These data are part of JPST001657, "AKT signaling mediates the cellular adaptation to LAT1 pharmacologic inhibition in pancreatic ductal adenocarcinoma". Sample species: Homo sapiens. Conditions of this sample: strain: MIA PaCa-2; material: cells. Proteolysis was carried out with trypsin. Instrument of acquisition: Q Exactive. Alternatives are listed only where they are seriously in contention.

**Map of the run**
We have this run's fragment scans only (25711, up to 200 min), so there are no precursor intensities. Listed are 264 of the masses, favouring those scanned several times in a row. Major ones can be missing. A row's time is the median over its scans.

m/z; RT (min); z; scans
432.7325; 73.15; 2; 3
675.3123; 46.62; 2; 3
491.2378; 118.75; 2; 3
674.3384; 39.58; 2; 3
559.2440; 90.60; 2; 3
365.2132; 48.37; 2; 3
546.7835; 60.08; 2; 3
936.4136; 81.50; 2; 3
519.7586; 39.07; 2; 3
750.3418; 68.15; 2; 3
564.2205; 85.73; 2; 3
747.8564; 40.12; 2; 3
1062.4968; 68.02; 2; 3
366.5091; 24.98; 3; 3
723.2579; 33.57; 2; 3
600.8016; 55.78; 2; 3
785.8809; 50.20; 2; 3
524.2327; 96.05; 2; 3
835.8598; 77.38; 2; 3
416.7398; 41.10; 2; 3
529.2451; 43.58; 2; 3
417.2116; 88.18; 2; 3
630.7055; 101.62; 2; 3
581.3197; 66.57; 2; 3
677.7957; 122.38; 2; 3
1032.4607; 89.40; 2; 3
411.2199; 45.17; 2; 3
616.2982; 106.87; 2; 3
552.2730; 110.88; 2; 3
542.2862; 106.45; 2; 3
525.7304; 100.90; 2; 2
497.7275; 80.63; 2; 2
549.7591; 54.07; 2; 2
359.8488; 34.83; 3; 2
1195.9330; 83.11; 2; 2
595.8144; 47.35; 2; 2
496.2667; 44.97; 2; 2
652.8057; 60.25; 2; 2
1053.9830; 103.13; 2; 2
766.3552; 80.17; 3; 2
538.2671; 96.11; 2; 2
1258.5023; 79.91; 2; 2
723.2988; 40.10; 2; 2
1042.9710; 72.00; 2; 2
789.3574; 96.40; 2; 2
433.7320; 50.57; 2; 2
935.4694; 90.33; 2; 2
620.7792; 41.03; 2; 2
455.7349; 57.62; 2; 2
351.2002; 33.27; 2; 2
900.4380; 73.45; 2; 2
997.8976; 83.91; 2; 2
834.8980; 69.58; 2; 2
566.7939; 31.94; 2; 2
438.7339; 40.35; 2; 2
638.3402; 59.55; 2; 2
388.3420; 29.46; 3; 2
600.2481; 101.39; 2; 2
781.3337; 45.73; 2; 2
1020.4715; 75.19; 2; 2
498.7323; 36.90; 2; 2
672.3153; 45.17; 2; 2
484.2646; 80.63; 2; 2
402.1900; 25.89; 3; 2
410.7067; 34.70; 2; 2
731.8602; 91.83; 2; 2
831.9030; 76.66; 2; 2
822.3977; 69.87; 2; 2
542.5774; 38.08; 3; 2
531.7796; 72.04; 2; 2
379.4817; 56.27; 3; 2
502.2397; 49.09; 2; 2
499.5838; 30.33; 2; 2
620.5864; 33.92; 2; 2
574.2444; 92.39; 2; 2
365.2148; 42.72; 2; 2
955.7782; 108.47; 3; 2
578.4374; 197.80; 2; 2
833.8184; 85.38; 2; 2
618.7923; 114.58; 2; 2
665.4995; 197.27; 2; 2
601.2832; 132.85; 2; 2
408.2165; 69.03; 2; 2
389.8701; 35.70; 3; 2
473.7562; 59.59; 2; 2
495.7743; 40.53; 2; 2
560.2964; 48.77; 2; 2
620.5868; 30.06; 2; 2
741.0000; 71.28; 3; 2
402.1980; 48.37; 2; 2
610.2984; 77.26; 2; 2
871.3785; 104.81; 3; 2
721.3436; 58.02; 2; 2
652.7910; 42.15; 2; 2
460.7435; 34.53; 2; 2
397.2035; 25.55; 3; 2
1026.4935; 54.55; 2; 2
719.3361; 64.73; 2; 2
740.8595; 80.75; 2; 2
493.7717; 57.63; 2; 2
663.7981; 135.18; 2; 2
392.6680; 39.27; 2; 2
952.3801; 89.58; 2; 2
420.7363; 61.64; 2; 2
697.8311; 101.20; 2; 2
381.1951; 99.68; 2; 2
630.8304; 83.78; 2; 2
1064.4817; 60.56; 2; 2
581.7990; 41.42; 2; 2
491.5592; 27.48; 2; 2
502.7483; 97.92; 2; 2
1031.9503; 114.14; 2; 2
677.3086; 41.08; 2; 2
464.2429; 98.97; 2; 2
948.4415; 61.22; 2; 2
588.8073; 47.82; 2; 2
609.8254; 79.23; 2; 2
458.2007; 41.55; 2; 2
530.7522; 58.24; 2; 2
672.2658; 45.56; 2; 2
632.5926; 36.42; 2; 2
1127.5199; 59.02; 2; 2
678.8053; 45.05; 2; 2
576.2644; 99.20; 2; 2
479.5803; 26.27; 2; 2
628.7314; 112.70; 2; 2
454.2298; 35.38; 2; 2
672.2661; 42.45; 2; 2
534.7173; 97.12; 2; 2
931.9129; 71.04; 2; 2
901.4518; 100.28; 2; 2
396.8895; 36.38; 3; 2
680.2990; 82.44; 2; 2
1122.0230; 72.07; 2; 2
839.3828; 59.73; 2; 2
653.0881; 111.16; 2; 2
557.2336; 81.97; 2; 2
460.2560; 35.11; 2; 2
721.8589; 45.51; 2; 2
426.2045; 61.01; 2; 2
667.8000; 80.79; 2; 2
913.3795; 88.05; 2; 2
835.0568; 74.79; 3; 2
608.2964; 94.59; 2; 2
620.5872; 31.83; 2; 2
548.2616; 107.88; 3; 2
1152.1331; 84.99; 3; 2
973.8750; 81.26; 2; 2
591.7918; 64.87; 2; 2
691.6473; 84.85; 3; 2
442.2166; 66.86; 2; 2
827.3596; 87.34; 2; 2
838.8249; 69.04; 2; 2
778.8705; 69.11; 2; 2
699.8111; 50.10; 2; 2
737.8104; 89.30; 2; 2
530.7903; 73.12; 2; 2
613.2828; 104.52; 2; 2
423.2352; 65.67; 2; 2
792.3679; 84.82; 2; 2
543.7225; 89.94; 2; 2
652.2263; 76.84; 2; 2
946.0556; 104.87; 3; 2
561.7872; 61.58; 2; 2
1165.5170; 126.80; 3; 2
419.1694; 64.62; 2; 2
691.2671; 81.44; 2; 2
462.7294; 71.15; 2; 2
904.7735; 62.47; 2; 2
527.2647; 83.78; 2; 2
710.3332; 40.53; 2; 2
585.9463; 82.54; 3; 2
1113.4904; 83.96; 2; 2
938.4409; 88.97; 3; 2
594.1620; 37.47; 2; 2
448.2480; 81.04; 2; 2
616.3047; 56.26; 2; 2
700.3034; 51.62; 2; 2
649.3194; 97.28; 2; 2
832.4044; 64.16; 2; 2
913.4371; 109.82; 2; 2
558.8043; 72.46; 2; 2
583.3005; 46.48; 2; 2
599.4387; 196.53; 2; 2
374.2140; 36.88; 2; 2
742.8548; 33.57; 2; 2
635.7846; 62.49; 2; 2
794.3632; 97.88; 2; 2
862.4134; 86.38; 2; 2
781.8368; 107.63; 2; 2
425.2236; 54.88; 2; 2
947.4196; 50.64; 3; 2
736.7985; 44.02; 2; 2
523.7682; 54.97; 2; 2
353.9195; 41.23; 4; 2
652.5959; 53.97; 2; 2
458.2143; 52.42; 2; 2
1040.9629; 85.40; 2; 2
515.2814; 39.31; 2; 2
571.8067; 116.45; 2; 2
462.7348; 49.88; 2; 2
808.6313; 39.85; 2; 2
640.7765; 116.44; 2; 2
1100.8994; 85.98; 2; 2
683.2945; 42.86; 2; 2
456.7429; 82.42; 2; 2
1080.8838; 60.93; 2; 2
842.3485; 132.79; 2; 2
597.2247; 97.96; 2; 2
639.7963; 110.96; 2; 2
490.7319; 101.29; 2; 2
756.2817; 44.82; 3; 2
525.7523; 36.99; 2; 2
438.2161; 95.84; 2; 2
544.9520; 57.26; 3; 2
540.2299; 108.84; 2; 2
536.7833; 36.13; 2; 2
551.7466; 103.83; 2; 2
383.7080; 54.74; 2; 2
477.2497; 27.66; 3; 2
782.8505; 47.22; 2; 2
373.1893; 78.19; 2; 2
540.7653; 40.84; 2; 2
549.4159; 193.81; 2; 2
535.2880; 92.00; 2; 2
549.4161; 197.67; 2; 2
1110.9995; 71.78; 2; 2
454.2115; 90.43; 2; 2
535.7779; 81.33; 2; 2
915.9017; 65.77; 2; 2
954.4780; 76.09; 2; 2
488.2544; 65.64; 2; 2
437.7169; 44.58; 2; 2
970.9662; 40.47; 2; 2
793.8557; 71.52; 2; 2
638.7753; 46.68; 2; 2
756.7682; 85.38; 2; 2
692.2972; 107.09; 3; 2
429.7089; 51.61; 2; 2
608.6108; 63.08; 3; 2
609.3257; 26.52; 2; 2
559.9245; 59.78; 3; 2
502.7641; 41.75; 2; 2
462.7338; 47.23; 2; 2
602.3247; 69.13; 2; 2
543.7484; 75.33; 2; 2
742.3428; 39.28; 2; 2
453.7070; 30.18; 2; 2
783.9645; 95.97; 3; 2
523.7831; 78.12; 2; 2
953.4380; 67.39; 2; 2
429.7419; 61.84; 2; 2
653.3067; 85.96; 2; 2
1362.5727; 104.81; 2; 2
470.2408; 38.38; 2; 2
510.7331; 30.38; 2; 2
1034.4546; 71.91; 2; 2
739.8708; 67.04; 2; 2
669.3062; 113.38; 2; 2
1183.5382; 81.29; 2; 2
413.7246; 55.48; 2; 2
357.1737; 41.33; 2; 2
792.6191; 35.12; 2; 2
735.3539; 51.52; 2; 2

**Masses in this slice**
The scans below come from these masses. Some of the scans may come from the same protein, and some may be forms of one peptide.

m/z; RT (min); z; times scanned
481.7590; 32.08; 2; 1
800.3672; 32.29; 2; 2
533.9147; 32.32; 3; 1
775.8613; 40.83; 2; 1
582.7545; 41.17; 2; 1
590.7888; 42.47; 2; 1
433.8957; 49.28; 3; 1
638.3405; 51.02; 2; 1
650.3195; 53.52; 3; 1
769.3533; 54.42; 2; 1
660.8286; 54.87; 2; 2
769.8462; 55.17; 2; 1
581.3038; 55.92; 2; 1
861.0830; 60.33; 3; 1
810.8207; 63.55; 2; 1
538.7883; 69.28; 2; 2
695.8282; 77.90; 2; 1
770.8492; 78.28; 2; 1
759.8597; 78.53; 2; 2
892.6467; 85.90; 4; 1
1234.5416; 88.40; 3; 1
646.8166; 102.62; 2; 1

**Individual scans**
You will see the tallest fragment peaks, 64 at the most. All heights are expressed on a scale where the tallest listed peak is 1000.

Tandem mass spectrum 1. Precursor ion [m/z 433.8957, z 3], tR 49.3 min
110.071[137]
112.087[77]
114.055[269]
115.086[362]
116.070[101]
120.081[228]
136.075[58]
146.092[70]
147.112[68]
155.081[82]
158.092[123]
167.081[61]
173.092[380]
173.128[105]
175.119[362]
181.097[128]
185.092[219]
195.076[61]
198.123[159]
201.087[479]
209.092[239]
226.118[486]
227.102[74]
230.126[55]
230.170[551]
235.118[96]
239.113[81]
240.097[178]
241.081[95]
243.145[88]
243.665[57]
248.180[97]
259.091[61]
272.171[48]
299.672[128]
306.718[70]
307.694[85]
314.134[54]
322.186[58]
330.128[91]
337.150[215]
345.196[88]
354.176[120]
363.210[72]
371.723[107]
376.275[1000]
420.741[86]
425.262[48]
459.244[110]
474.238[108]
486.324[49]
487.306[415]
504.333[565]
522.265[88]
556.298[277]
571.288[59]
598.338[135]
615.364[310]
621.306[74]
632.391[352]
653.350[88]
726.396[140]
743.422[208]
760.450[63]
Ion assignments: [(376.275, "y1"), (504.333, "y2"), (632.391, "y3"), (760.450, "y4"), (114.055, "b1"), (185.092, "b2"), (314.134, "b3"), (486.324, "y2-H2O"), (487.306, "y2-NH3"), (615.364, "y3-NH3"), (743.422, "y4-NH3"), (420.741, "y5-NH3^2"), (167.081, "b2-H2O"), (330.128, "int(AEE)"), (354.176, "int(PQQ)"), (230.170, "intact tag")]
Putative peptide: (ac)-AAEEPQQQK(tmt), probability 0.99
Source protein: Ubiquitin thioesterase OTUB1 (OTUB1, Q96FW1)

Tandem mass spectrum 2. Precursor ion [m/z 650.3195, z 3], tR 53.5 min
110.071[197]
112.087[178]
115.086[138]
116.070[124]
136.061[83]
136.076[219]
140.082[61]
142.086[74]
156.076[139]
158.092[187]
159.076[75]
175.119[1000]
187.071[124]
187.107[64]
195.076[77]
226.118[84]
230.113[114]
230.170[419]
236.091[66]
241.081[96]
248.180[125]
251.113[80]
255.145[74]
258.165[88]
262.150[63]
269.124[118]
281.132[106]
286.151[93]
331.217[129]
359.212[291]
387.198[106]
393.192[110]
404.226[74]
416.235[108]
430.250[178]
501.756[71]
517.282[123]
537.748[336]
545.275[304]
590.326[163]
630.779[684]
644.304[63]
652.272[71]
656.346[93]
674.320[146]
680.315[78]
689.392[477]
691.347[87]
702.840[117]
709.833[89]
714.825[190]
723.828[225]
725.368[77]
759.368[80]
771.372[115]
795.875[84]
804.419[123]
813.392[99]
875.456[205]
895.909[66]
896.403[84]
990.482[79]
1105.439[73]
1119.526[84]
Ion assignments: [(175.119, "y1"), (404.226, "y3"), (590.326, "y5"), (689.392, "y6"), (804.419, "y7"), (875.456, "y8"), (990.482, "y9"), (1119.526, "y10"), (702.840, "y12^2"), (795.875, "y14^2"), (359.212, "b1"), (416.235, "b2"), (545.275, "b3"), (674.320, "b4"), (537.748, "b7^2"), (630.779, "b9^2"), (680.315, "b10^2"), (723.828, "b11^2"), (158.092, "y1-NH3"), (286.151, "y2-NH3"), (387.198, "y3-NH3"), (813.392, "b5-NH3"), (714.825, "b11-H2O^2"), (331.217, "a1"), (517.282, "a3"), (159.076, "int(GE-CO)"), (187.071, "int(GE)"), (187.107, "int(VS)"), (230.113, "int(TQ)"), (112.087, "R-NH3 immonium"), (230.170, "intact tag")]
Putative peptide: (tmt)-EGEEREDADVSVTQR, probability 0.99
Source protein: Fanconi anemia group I protein (FANCI, Q9NVI1)

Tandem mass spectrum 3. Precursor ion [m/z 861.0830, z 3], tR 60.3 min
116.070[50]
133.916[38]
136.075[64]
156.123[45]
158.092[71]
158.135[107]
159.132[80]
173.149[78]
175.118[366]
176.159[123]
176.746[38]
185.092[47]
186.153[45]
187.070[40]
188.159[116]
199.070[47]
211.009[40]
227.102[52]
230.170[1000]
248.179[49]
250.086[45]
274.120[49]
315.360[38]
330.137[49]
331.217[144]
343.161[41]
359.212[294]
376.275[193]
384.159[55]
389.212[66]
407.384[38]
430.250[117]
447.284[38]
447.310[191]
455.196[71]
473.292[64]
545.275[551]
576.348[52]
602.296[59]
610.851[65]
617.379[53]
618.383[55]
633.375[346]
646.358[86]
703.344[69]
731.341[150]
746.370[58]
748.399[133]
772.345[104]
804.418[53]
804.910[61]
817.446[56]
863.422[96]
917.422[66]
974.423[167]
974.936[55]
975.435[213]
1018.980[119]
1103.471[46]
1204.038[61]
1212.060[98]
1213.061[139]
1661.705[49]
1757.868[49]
Ion assignments: [(376.275, "y1"), (447.310, "y2"), (576.348, "y3"), (633.375, "y4"), (748.399, "y5"), (863.422, "y6"), (610.851, "y7^2"), (804.418, "y10^2"), (1018.980, "y14^2"), (359.212, "b1"), (430.250, "b2"), (545.275, "b3"), (602.296, "b4"), (731.341, "b5"), (974.423, "b7"), (1103.471, "b8"), (917.422, "b12^2"), (974.936, "b13^2"), (331.217, "a1"), (703.344, "a5"), (187.070, "int(AD)"), (473.292, "int(K(tmt)D)"), (230.170, "intact tag")]
Putative peptide: (tmt)-EADGEQDEEEK(tmt)DDGEAK(tmt), probability 0.99
Source protein: Cell division cycle and apoptosis regulator protein 1 (CCAR1, Q8IX12)

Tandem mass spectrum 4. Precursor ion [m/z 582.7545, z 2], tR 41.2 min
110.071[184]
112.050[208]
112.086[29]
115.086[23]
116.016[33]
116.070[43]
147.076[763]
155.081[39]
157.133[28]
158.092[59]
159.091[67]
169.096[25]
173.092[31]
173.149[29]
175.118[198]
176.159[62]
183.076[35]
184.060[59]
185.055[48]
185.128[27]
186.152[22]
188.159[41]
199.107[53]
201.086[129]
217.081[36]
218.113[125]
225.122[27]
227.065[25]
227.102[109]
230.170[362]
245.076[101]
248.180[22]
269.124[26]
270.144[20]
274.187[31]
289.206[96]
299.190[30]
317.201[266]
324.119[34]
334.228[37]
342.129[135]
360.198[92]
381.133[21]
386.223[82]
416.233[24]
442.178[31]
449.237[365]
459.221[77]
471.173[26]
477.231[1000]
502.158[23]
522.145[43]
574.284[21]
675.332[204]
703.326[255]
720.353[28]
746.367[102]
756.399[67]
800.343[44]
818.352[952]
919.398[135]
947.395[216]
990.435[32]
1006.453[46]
Ion assignments: [(147.076, "y1"), (218.113, "y2"), (317.201, "b1"), (477.231, "b2"), (574.284, "b3"), (703.326, "b4"), (818.352, "b5"), (947.395, "b6"), (201.086, "y2-NH3"), (459.221, "b2-H2O"), (800.343, "b5-H2O"), (289.206, "a1"), (449.237, "a2"), (675.332, "a4"), (919.398, "a6"), (199.107, "int(PE-CO)"), (217.081, "int(ED-CO)"), (227.065, "int(ED-H2O)"), (227.102, "int(PE)"), (245.076, "int(ED)"), (324.119, "int(PED-H2O)"), (342.129, "int(PED)"), (471.173, "int(PEDE)"), (502.158, "int(C(cam)PED)"), (230.170, "intact tag")]
Putative peptide: (tmt)-SC(cam)PEDEAQ, probability 0.99
Source protein: Chromobox protein homolog 3 (CBX3, Q13185)

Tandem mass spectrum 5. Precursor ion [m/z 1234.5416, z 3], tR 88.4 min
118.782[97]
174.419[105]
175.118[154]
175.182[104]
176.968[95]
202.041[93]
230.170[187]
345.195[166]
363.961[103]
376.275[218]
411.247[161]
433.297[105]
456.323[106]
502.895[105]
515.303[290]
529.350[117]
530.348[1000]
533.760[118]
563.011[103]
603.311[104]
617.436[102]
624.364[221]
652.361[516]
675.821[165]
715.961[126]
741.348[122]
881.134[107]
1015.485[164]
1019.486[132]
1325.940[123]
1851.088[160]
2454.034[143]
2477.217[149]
Ion assignments: [(376.275, "y1"), (433.297, "y2"), (530.348, "y3"), (345.195, "b1"), (515.303, "b3"), (652.361, "b4"), (675.821, "b10^2"), (624.364, "a4"), (230.170, "intact tag")]
Putative peptide: (tmt)-DLGHPVEEEDELESGDQEDEDDESEDPGK(tmt), probability 0.90
Source protein: General vesicular transport factor p115 (USO1, O60763)

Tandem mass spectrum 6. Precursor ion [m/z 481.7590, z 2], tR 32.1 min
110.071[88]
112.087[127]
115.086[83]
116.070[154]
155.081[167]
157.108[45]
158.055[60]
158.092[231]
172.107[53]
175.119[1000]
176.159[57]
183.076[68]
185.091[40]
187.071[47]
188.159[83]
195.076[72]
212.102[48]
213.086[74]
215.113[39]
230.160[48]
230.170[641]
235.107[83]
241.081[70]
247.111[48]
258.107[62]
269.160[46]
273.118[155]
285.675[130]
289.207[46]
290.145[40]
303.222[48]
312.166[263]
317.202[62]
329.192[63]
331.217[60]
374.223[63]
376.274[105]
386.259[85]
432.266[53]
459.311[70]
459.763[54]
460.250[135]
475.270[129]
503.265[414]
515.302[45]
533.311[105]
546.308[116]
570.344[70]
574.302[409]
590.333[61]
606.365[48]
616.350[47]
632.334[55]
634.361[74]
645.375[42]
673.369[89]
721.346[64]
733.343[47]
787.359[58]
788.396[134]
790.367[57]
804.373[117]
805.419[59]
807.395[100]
Ion assignments: [(175.119, "y1"), (290.145, "y2"), (460.250, "y4"), (317.202, "b1"), (374.223, "b2"), (503.265, "b3"), (574.302, "b4"), (673.369, "b5"), (788.396, "b6"), (157.108, "y1-H2O"), (158.092, "y1-NH3"), (273.118, "y2-NH3"), (289.207, "a1"), (475.270, "a3"), (546.308, "a4"), (645.375, "a5"), (258.107, "int(GEA)"), (112.087, "R-NH3 immonium"), (230.170, "intact tag")]
Putative peptide: (tmt)-SGEAVDR, probability 0.95
Source protein: Cullin-4A (CUL4A, Q13619)

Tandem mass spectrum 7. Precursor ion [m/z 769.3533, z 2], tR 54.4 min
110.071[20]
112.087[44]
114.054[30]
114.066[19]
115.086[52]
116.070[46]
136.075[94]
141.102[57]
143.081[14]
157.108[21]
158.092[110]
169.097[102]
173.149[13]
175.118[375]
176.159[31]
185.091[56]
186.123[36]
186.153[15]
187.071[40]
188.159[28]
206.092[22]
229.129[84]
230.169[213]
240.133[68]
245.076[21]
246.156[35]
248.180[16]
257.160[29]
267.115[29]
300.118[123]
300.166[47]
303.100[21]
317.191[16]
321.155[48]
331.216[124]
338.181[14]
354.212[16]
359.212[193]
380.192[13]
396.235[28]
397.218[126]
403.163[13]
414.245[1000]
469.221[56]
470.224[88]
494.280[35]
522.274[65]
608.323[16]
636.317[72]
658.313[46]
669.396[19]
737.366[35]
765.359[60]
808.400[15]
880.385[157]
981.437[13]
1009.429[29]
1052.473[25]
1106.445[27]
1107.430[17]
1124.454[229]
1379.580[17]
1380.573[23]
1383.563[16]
Ion assignments: [(175.118, "y1"), (246.156, "y2"), (317.191, "y3"), (414.245, "y4"), (658.313, "y6"), (359.212, "b1"), (522.274, "b2"), (636.317, "b3"), (765.359, "b4"), (880.385, "b5"), (1009.429, "b6"), (1124.454, "b7"), (157.108, "y1-H2O"), (158.092, "y1-NH3"), (229.129, "y2-NH3"), (300.166, "y3-NH3"), (396.235, "y4-H2O"), (397.218, "y4-NH3"), (1106.445, "b7-H2O"), (1107.430, "b7-NH3"), (331.216, "a1"), (494.280, "a2"), (608.323, "a3"), (737.366, "a4"), (981.437, "a6"), (115.086, "int(AA-CO)"), (141.102, "int(PA-CO)"), (143.081, "int(AA)"), (169.097, "int(PA)"), (240.133, "int(PAA)"), (245.076, "int(ED)"), (112.087, "R-NH3 immonium"), (136.075, "Y immonium"), (230.169, "intact tag")]
Putative peptide: (tmt)-EYNEDEDPAAR, probability 0.99
Source protein: Protein Red (IK, Q13123)

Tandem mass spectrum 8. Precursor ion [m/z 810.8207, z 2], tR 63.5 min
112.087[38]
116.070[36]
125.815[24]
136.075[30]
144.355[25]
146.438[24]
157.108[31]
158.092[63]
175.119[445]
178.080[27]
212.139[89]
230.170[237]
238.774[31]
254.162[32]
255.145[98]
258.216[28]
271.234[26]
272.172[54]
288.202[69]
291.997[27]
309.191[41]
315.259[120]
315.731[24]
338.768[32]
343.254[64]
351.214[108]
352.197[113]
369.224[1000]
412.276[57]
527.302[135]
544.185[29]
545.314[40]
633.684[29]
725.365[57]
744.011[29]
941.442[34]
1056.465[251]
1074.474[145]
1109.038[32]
Ion assignments: [(175.119, "y1"), (272.172, "y2"), (369.224, "y3"), (343.254, "b1"), (157.108, "y1-H2O"), (158.092, "y1-NH3"), (254.162, "y2-H2O"), (255.145, "y2-NH3"), (351.214, "y3-H2O"), (352.197, "y3-NH3"), (412.276, "b2-H3PO4"), (527.302, "b3-H3PO4"), (315.259, "a1"), (112.087, "R-NH3 immonium"), (230.170, "intact tag")]
Putative peptide: (tmt)-IS(ph)DSES(ph)EDPPR, probability 0.40 or (tmt)-IS(ph)DS(ph)ESEDPPR, probability 0.35 or (tmt)-ISDS(ph)ES(ph)EDPPR, probability 0.20
The doubt is over which residue is modified.
Source protein: Protein IWS1 homolog (IWS1, Q96ST2)

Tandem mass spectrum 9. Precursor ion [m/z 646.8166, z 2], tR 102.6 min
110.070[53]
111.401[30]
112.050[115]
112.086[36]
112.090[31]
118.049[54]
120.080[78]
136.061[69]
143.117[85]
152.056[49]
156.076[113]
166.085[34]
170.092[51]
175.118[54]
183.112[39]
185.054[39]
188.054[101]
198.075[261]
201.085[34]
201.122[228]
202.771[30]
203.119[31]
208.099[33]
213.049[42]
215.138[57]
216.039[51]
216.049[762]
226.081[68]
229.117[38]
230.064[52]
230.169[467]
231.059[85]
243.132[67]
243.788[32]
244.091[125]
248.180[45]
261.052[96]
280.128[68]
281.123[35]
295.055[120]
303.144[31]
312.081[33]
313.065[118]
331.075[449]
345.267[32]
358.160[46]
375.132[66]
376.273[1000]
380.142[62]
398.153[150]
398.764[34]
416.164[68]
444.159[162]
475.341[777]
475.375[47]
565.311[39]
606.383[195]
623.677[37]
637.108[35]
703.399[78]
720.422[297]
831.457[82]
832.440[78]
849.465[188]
Ion assignments: nothing assigned
Putative peptide: not identified

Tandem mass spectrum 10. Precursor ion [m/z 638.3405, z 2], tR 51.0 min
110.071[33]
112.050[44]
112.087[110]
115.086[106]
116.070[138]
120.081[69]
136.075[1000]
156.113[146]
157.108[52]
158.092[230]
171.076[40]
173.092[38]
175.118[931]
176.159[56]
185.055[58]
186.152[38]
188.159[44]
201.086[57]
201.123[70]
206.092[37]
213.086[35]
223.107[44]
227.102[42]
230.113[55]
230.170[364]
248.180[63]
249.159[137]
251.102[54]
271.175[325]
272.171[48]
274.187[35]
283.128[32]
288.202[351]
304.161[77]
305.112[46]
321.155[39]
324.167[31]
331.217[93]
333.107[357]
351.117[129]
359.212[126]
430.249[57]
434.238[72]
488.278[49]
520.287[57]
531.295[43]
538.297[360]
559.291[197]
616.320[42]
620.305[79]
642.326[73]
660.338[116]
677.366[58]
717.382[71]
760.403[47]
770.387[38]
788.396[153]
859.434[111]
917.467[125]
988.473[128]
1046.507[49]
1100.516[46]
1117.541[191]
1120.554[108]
Ion assignments: [(175.118, "y1"), (288.202, "y2"), (488.278, "y4"), (717.382, "y6"), (917.467, "y8"), (359.212, "b1"), (430.249, "b2"), (559.291, "b3"), (660.338, "b4"), (788.396, "b5"), (859.434, "b6"), (988.473, "b7"), (157.108, "y1-H2O"), (158.092, "y1-NH3"), (271.175, "y2-NH3"), (642.326, "b4-H2O"), (770.387, "b5-H2O"), (331.217, "a1"), (531.295, "a3"), (760.403, "a5"), (112.087, "R-NH3 immonium"), (230.170, "intact tag")]
Putative peptide: (tmt)-EAETQAEIR, probability 0.99
Source protein: Ecotropic viral integration site 5 protein homolog (EVI5, O60447)

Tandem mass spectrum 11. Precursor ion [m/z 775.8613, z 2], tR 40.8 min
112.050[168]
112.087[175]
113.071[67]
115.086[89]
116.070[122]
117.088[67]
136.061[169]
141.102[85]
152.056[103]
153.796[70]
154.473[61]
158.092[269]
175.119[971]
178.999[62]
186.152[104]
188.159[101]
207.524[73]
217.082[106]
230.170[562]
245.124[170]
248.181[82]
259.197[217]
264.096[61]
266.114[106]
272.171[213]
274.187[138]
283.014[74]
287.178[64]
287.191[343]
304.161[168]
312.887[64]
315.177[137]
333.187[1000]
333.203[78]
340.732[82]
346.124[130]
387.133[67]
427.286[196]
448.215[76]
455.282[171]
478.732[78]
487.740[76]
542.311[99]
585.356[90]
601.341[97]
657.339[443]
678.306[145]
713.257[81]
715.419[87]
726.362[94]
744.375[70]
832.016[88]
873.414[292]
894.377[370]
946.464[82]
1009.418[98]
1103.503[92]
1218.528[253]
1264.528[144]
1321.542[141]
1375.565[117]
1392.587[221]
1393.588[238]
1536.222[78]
Ion assignments: [(175.119, "y1"), (333.187, "y3"), (448.215, "y4"), (678.306, "y6"), (894.377, "y8"), (1264.528, "y12"), (287.191, "b1"), (455.282, "b3"), (542.311, "b4"), (657.339, "b5"), (744.375, "b6"), (873.414, "b7"), (1103.503, "b9"), (1218.528, "b10"), (158.092, "y1-NH3"), (245.124, "y2-NH3"), (315.177, "y3-H2O"), (726.362, "b6-H2O"), (259.197, "a1"), (427.286, "a3"), (217.082, "int(SE)"), (346.124, "int(TED)"), (112.087, "R-NH3 immonium"), (230.170, "intact tag")]
Putative peptide: (tmt)-GPASDSETEDASR, probability 0.99
Source protein: Protein IWS1 homolog (IWS1, Q96ST2)

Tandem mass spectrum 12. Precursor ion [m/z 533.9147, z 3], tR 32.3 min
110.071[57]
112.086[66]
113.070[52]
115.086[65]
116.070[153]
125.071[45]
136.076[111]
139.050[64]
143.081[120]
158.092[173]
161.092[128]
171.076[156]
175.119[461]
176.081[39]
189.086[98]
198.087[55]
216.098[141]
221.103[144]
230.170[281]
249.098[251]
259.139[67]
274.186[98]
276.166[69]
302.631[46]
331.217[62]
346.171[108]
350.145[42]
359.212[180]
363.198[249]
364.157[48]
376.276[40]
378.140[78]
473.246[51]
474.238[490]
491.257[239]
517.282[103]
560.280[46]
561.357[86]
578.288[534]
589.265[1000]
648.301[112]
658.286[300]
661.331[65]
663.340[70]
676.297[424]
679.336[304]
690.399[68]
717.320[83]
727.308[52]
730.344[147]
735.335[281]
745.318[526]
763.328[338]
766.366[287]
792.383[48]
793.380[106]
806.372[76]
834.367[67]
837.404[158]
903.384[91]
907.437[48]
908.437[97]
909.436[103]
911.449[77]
Ion assignments: [(175.119, "y1"), (276.166, "y2"), (363.198, "y3"), (491.257, "y4"), (578.288, "y5"), (679.336, "y6"), (766.366, "y7"), (837.404, "y8"), (359.212, "b1"), (474.238, "b2"), (589.265, "b3"), (676.297, "b4"), (763.328, "b5"), (834.367, "b6"), (158.092, "y1-NH3"), (259.139, "y2-NH3"), (346.171, "y3-NH3"), (473.246, "y4-H2O"), (560.280, "y5-H2O"), (661.331, "y6-H2O"), (658.286, "b4-H2O"), (745.318, "b5-H2O"), (903.384, "b7-H2O"), (331.217, "a1"), (648.301, "a4"), (735.335, "a5"), (806.372, "a6"), (161.092, "int(ST-CO)"), (171.076, "int(ST-H2O)"), (189.086, "int(ST)"), (198.087, "int(SQ-H2O)"), (216.098, "int(SQ)"), (112.086, "R-NH3 immonium"), (230.170, "intact tag")]
Putative peptide: (tmt)-EDDSSASTSQSTR, probability 0.99
Source protein: Eukaryotic translation initiation factor 4B (EIF4B, P23588)

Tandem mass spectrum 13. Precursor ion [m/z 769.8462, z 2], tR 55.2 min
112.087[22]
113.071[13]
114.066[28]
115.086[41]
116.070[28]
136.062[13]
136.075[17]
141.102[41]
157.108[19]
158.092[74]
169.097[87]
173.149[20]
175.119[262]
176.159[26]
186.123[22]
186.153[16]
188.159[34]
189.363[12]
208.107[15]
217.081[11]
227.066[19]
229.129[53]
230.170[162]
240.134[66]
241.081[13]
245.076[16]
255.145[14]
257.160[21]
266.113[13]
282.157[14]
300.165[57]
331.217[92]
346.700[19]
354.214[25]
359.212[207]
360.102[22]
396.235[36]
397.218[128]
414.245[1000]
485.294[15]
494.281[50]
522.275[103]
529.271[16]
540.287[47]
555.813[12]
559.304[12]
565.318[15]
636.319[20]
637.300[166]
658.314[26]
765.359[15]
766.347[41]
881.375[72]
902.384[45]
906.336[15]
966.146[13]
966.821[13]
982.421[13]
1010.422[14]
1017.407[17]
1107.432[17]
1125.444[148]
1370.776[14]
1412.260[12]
Relative to scan 7, the neutral mass is about 0.99 Da heavier. Shared peaks include scan 7's b1, b2, y1, y4 and y6. Moved by the same mass: scan 7's b3 to 637.300, b4 to 766.347, b5 to 881.375, b6 to 1010.422, b7 to 1125.444.
Ion assignments: [(175.119, "y1"), (414.245, "y4"), (529.271, "y5"), (658.314, "y6"), (902.384, "y8"), (1017.407, "y9"), (359.212, "b1"), (522.275, "b2"), (637.300, "b3"), (766.347, "b4"), (881.375, "b5"), (1010.422, "b6"), (1125.444, "b7"), (157.108, "y1-H2O"), (158.092, "y1-NH3"), (229.129, "y2-NH3"), (300.165, "y3-NH3"), (396.235, "y4-H2O"), (397.218, "y4-NH3"), (1107.432, "b7-H2O"), (331.217, "a1"), (494.281, "a2"), (982.421, "a6"), (141.102, "int(PA-CO)"), (169.097, "int(PA)"), (217.081, "int(N(deam)E-CO)"), (227.066, "int(N(deam)E-H2O)"), (240.134, "int(PAA)"), (245.076, "int(N(deam)E)"), (360.102, "int(N(deam)ED)"), (112.087, "R-NH3 immonium"), (136.075, "Y immonium"), (230.170, "intact tag")]
Putative peptide: (tmt)-EYN(deam)EDEDPAAR, probability 0.99
Source protein: Protein Red (IK, Q13123)

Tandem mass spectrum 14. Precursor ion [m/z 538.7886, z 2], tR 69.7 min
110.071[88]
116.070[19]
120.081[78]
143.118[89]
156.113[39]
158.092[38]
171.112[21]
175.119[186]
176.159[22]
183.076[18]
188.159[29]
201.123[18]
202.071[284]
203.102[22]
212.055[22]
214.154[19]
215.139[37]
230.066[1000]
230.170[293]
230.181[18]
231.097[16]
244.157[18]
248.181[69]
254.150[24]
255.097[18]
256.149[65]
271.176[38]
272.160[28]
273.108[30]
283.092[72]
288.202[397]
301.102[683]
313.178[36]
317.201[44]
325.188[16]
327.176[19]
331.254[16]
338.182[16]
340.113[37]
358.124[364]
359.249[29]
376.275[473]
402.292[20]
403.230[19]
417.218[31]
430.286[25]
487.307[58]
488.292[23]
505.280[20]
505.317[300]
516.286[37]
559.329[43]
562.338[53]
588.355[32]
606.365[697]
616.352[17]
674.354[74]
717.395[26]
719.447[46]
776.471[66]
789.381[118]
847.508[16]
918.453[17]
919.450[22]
Ion assignments: nothing assigned
Putative peptide: not identified

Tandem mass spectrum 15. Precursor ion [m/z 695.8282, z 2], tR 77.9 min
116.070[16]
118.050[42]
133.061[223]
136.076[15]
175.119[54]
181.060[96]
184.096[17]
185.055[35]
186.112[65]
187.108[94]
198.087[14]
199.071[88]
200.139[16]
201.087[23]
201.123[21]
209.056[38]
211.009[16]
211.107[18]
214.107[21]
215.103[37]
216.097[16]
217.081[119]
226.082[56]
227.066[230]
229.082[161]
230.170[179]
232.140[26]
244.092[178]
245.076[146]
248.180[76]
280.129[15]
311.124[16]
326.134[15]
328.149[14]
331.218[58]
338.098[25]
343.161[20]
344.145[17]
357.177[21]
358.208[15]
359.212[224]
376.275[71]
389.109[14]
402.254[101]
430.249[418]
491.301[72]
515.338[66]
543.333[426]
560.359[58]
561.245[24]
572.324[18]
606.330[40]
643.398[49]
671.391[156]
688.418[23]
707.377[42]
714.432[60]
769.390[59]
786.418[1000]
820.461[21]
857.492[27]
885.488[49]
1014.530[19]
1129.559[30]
Ion assignments: [(133.061, "y1"), (359.212, "b1"), (430.249, "b2"), (543.333, "b3"), (671.391, "b4"), (786.418, "b5"), (885.488, "b6"), (1014.530, "b7"), (1129.559, "b8"), (244.092, "y2-H2O"), (245.076, "y2-NH3"), (769.390, "b5-NH3"), (331.218, "a1"), (402.254, "a2"), (515.338, "a3"), (643.398, "a4"), (857.492, "a6"), (187.108, "int(DV-CO)"), (215.103, "int(DV)"), (326.134, "int(DVE-H2O)"), (343.161, "int(QDV)"), (344.145, "int(DVE)"), (357.177, "int(LQD)"), (230.170, "intact tag")]
Putative peptide: (tmt)-EALQDVEDEN, probability 0.99
Source protein: 14-3-3 protein epsilon (YWHAE, P62258)

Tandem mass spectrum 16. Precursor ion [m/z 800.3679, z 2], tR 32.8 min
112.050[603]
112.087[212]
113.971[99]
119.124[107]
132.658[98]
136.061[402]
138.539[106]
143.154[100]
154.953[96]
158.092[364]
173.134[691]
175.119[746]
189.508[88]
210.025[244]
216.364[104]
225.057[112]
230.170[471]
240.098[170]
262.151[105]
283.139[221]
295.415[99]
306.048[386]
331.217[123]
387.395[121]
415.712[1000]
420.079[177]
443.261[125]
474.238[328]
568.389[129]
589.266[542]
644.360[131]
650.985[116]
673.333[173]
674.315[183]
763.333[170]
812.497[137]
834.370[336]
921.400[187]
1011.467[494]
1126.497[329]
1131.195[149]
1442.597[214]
The same neutral mass as scan 12, in a different charge state and at about the same time. Recurring here: scan 12's b2, b3, b5, b6 and y1.
Ion assignments: [(175.119, "y1"), (1011.467, "y10"), (1126.497, "y11"), (474.238, "b2"), (589.266, "b3"), (763.333, "b5"), (834.370, "b6"), (921.400, "b7"), (158.092, "y1-NH3"), (331.217, "a1"), (112.087, "R-NH3 immonium"), (230.170, "intact tag")]
Putative peptide: (tmt)-EDDSSASTSQSTR, probability 0.99
Source protein: Eukaryotic translation initiation factor 4B (EIF4B, P23588)

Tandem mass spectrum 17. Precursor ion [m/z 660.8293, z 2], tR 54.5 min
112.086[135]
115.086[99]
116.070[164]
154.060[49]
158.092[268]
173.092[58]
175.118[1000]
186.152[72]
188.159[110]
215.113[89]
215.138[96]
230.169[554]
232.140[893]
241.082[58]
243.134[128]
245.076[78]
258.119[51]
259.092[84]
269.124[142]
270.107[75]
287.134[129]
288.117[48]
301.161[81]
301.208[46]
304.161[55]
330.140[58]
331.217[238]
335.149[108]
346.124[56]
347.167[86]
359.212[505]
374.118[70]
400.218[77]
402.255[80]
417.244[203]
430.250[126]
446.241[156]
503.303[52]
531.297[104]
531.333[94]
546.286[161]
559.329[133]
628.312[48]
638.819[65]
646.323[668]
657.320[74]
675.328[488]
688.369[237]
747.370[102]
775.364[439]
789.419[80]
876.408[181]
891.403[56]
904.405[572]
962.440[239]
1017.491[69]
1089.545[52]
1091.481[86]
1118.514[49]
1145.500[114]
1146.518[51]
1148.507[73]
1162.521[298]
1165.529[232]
Ion assignments: [(175.118, "y1"), (304.161, "y2"), (417.244, "y3"), (546.286, "y4"), (675.328, "y5"), (891.403, "y7"), (962.440, "y8"), (359.212, "b1"), (430.250, "b2"), (531.297, "b3"), (646.323, "b4"), (775.364, "b5"), (904.405, "b6"), (1017.491, "b7"), (158.092, "y1-NH3"), (287.134, "y2-NH3"), (400.218, "y3-NH3"), (657.320, "y5-H2O"), (628.312, "b4-H2O"), (331.217, "a1"), (402.255, "a2"), (503.303, "a3"), (747.370, "a5"), (876.408, "a6"), (173.092, "int(AT)"), (215.138, "int(EL-CO)"), (241.082, "int(EE-H2O)"), (243.134, "int(EL)"), (245.076, "int(DE)"), (259.092, "int(EE)"), (270.107, "int(ATD-H2O)"), (288.117, "int(ATD)"), (346.124, "int(TDE)"), (374.118, "int(DEE)"), (112.086, "R-NH3 immonium"), (230.169, "intact tag")]
Putative peptide: (tmt)-EATDEELER, probability 0.99
Source protein: Cullin-4A (CUL4A, Q13619)

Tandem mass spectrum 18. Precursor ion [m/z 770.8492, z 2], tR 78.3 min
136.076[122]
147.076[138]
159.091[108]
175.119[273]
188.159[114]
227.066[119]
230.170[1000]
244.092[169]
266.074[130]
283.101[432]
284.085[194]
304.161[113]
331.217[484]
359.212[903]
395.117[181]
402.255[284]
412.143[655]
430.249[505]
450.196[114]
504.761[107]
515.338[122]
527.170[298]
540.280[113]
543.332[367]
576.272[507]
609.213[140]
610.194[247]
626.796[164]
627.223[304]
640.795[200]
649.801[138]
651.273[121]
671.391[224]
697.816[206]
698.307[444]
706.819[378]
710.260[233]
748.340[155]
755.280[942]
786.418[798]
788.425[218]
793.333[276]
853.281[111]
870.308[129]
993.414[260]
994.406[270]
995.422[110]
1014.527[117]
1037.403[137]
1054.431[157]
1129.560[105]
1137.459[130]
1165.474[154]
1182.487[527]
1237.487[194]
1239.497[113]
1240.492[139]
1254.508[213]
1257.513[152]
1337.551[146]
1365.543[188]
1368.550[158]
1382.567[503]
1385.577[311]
Against scan 15, this peptide measures about 150.04 Da heavier. Shared peaks include scan 15's b1, b2, b3, b4, b5, b7 and b8.
Ion assignments: [(147.076, "y1"), (412.143, "y3"), (527.170, "y4"), (755.280, "y6"), (870.308, "y7"), (1182.487, "y10"), (359.212, "b1"), (430.249, "b2"), (543.332, "b3"), (671.391, "b4"), (786.418, "b5"), (1014.527, "b7"), (1129.560, "b8"), (244.092, "y2-NH3"), (395.117, "y3-NH3"), (853.281, "y7-NH3"), (331.217, "a1"), (402.255, "a2"), (515.338, "a3"), (266.074, "int(E(na)N)"), (230.170, "intact tag")]
Putative peptide: (tmt)-EALQDVEDENQ with a sodium ion in place of a proton (+21.982 Da) (unlocalised), probability 0.90
Source protein: 14-3-3 protein epsilon (YWHAE, P62258)

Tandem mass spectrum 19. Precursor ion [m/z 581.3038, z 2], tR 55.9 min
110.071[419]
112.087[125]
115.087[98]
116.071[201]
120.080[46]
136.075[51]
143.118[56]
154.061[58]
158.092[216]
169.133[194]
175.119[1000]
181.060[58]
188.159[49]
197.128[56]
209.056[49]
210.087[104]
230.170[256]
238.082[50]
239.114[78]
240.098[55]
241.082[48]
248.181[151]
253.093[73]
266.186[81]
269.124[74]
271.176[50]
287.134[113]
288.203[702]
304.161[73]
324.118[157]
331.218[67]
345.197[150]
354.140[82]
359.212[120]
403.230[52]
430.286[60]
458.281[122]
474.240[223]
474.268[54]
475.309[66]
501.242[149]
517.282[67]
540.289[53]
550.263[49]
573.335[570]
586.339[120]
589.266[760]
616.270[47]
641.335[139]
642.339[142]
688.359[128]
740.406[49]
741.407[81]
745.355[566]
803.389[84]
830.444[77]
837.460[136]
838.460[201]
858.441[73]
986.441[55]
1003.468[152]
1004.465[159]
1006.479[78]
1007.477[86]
Ion assignments: [(175.119, "y1"), (304.161, "y2"), (474.268, "y4"), (573.335, "y5"), (688.359, "y6"), (803.389, "y7"), (359.212, "b1"), (474.240, "b2"), (589.266, "b3"), (745.355, "b5"), (858.441, "b6"), (158.092, "y1-NH3"), (287.134, "y2-NH3"), (331.218, "a1"), (830.444, "a6"), (112.087, "R-NH3 immonium"), (230.170, "intact tag")]
Putative peptide: (tmt)-EDDVGIER, probability 0.99
Source protein: Zinc finger CCCH domain-containing protein 13 (ZC3H13, Q5T200)

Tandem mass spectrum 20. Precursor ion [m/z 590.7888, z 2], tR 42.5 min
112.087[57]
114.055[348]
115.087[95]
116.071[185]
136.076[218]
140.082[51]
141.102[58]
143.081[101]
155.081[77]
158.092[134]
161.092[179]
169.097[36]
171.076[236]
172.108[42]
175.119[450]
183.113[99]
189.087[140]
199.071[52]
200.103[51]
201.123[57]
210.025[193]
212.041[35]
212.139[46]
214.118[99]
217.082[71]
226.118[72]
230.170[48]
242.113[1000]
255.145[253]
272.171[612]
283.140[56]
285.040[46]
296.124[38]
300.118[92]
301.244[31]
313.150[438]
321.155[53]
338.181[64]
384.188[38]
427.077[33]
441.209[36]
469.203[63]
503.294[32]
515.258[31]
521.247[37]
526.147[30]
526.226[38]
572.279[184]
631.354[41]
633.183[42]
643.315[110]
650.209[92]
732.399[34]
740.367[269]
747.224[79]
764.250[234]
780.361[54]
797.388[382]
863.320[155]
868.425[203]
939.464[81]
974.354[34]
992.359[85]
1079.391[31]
Ion assignments: [(175.119, "y1"), (272.171, "y2"), (515.258, "y5"), (572.279, "y6"), (643.315, "y7"), (740.367, "y8"), (797.388, "y9"), (868.425, "y10"), (939.464, "y11"), (114.055, "b1"), (242.113, "b2"), (313.150, "b3"), (384.188, "b4"), (441.209, "b5"), (780.361, "b10"), (158.092, "y1-NH3"), (255.145, "y2-NH3"), (296.124, "b3-NH3"), (214.118, "a2"), (115.087, "int(AA-CO)"), (141.102, "int(PA-CO)"), (143.081, "int(AA)"), (155.081, "int(GP)"), (169.097, "int(PA)"), (172.108, "int(QA-CO)"), (200.103, "int(QA)"), (226.118, "int(AGP)"), (283.140, "int(GPAG)"), (469.203, "int(PAGGGE)"), (112.087, "R-NH3 immonium")]
Putative peptide: (ac)-AQAAGPAGGGEPR, probability 0.99
Source protein: Protein spire homolog 1 (SPIRE1, Q08AE8)

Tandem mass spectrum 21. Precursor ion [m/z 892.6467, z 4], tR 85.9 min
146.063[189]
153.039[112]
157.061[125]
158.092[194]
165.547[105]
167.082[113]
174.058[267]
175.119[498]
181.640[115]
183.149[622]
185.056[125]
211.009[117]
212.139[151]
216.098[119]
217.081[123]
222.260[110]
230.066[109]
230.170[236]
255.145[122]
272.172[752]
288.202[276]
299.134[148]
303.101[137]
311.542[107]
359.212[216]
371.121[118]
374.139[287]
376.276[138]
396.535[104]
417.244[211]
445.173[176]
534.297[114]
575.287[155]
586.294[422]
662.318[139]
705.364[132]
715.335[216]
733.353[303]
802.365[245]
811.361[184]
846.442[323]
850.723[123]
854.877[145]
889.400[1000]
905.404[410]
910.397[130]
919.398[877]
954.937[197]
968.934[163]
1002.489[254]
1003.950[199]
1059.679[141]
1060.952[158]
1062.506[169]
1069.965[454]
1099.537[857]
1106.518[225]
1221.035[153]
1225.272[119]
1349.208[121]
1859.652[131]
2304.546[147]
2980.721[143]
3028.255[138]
Ion assignments: [(175.119, "y1"), (272.172, "y2"), (586.294, "y5"), (715.335, "y6"), (802.365, "y7"), (889.400, "y8"), (1002.489, "y9"), (1099.537, "y10"), (359.212, "b1"), (575.287, "b3"), (662.318, "b4"), (733.353, "b5"), (846.442, "b6"), (1106.518, "b8"), (811.361, "b12^2"), (854.877, "b13^2"), (919.398, "b14^2"), (968.934, "b15^2"), (1069.965, "b17^2"), (158.092, "y1-NH3"), (255.145, "y2-NH3"), (910.397, "b14-H2O^2"), (1060.952, "b17-H2O^2"), (705.364, "a5"), (217.081, "int(SE)"), (299.134, "int(GGSP)"), (230.170, "intact tag")]
Putative peptide: (tmt)-ESESALMEDRDESEVSDEGGSPISSEGQEPR, probability 0.99
Source protein: Cyclin-G-associated kinase (GAK, O14976)

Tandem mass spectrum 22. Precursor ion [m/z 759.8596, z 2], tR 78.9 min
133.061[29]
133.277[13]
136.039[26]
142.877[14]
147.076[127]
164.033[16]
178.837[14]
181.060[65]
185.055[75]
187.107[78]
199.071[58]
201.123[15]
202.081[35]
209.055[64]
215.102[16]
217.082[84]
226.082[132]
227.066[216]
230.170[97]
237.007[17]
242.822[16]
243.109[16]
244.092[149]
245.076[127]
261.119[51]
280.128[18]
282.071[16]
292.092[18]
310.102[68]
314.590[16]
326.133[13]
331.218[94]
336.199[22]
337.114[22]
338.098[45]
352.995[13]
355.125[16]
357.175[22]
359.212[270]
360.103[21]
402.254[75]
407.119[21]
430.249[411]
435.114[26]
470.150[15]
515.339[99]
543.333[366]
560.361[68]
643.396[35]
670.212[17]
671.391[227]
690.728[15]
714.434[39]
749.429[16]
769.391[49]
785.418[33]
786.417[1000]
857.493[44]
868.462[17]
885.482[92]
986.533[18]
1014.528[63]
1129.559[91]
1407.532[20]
Compared with scan 18, this peptide measures about 21.98 Da lighter. Shared peaks include scan 18's b1, b2, b3, b4, b5, b7, b8 and y1.
Ion assignments: [(147.076, "y1"), (261.119, "y2"), (359.212, "b1"), (430.249, "b2"), (543.333, "b3"), (671.391, "b4"), (786.417, "b5"), (885.482, "b6"), (1014.528, "b7"), (1129.559, "b8"), (243.109, "y2-H2O"), (244.092, "y2-NH3"), (769.391, "b5-NH3"), (868.462, "b6-NH3"), (331.218, "a1"), (402.254, "a2"), (515.339, "a3"), (643.396, "a4"), (857.493, "a6"), (986.533, "a7"), (187.107, "int(DV-CO)"), (215.102, "int(DV)"), (217.082, "int(ED-CO)"), (227.066, "int(ED-H2O)"), (245.076, "int(ED)"), (357.175, "int(LQD)"), (230.170, "intact tag")]
Putative peptide: (tmt)-EALQDVEDENQ, probability 0.99
Source protein: 14-3-3 protein epsilon (YWHAE, P62258)

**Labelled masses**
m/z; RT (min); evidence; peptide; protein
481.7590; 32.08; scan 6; (tmt)-SGEAVDR; CUL4A
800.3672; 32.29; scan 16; (tmt)-EDDSSASTSQSTR; EIF4B
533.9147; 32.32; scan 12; (tmt)-EDDSSASTSQSTR; EIF4B
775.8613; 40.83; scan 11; (tmt)-GPASDSETEDASR; IWS1
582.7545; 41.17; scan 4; (tmt)-SC(cam)PEDEAQ; CBX3
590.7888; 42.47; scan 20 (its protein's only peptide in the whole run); (ac)-AQAAGPAGGGEPR; SPIRE1 (rests on one peptide)
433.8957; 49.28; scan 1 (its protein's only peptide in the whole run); (ac)-AAEEPQQQK(tmt); OTUB1 (rests on one peptide)
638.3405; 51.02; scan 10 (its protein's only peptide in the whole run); (tmt)-EAETQAEIR; EVI5 (rests on one peptide)
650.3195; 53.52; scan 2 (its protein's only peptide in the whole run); (tmt)-EGEEREDADVSVTQR; FANCI (rests on one peptide)
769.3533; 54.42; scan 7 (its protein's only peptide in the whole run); (tmt)-EYNEDEDPAAR; IK (rests on one peptide)
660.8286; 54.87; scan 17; (tmt)-EATDEELER; CUL4A
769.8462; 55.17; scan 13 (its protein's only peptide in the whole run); (tmt)-EYN(deam)EDEDPAAR; IK (rests on one peptide)
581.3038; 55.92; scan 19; (tmt)-EDDVGIER; ZC3H13
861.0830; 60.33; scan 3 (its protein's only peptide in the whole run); (tmt)-EADGEQDEEEK(tmt)DDGEAK(tmt); CCAR1 (rests on one peptide)
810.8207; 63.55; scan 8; (tmt)-IS(ph)DSES(ph)EDPPR (site uncertain); IWS1
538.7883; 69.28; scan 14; not assigned; -
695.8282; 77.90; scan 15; (tmt)-EALQDVEDEN; YWHAE
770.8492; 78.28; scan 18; (tmt)-EALQDVEDENQ plus a sodium ion in place of a proton (+21.982 Da), site not determined; YWHAE
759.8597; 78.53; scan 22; (tmt)-EALQDVEDENQ; YWHAE
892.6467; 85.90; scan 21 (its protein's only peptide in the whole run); (tmt)-ESESALMEDRDESEVSDEGGSPISSEGQEPR; GAK (rests on one peptide)
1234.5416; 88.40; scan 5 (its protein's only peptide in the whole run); (tmt)-DLGHPVEEEDELESGDQEDEDDESEDPGK(tmt); USO1 (rests on one peptide)
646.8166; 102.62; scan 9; not assigned; -

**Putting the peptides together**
- Scans 6 and 17: 2 peptides of Cullin-4A (CUL4A, Q13619). These scans cover residues 205-211 and 423-431 of its 759 residues.
- Scans 8 and 11: 2 peptides of Protein IWS1 homolog (IWS1, Q96ST2). These scans cover residues 247-257 and 310-322 of its 819 residues.
- Scans 15, 18 and 22: 2 peptides of 14-3-3 protein epsilon (YWHAE, P62258). These scans cover residues 245-255 of its 255 residues.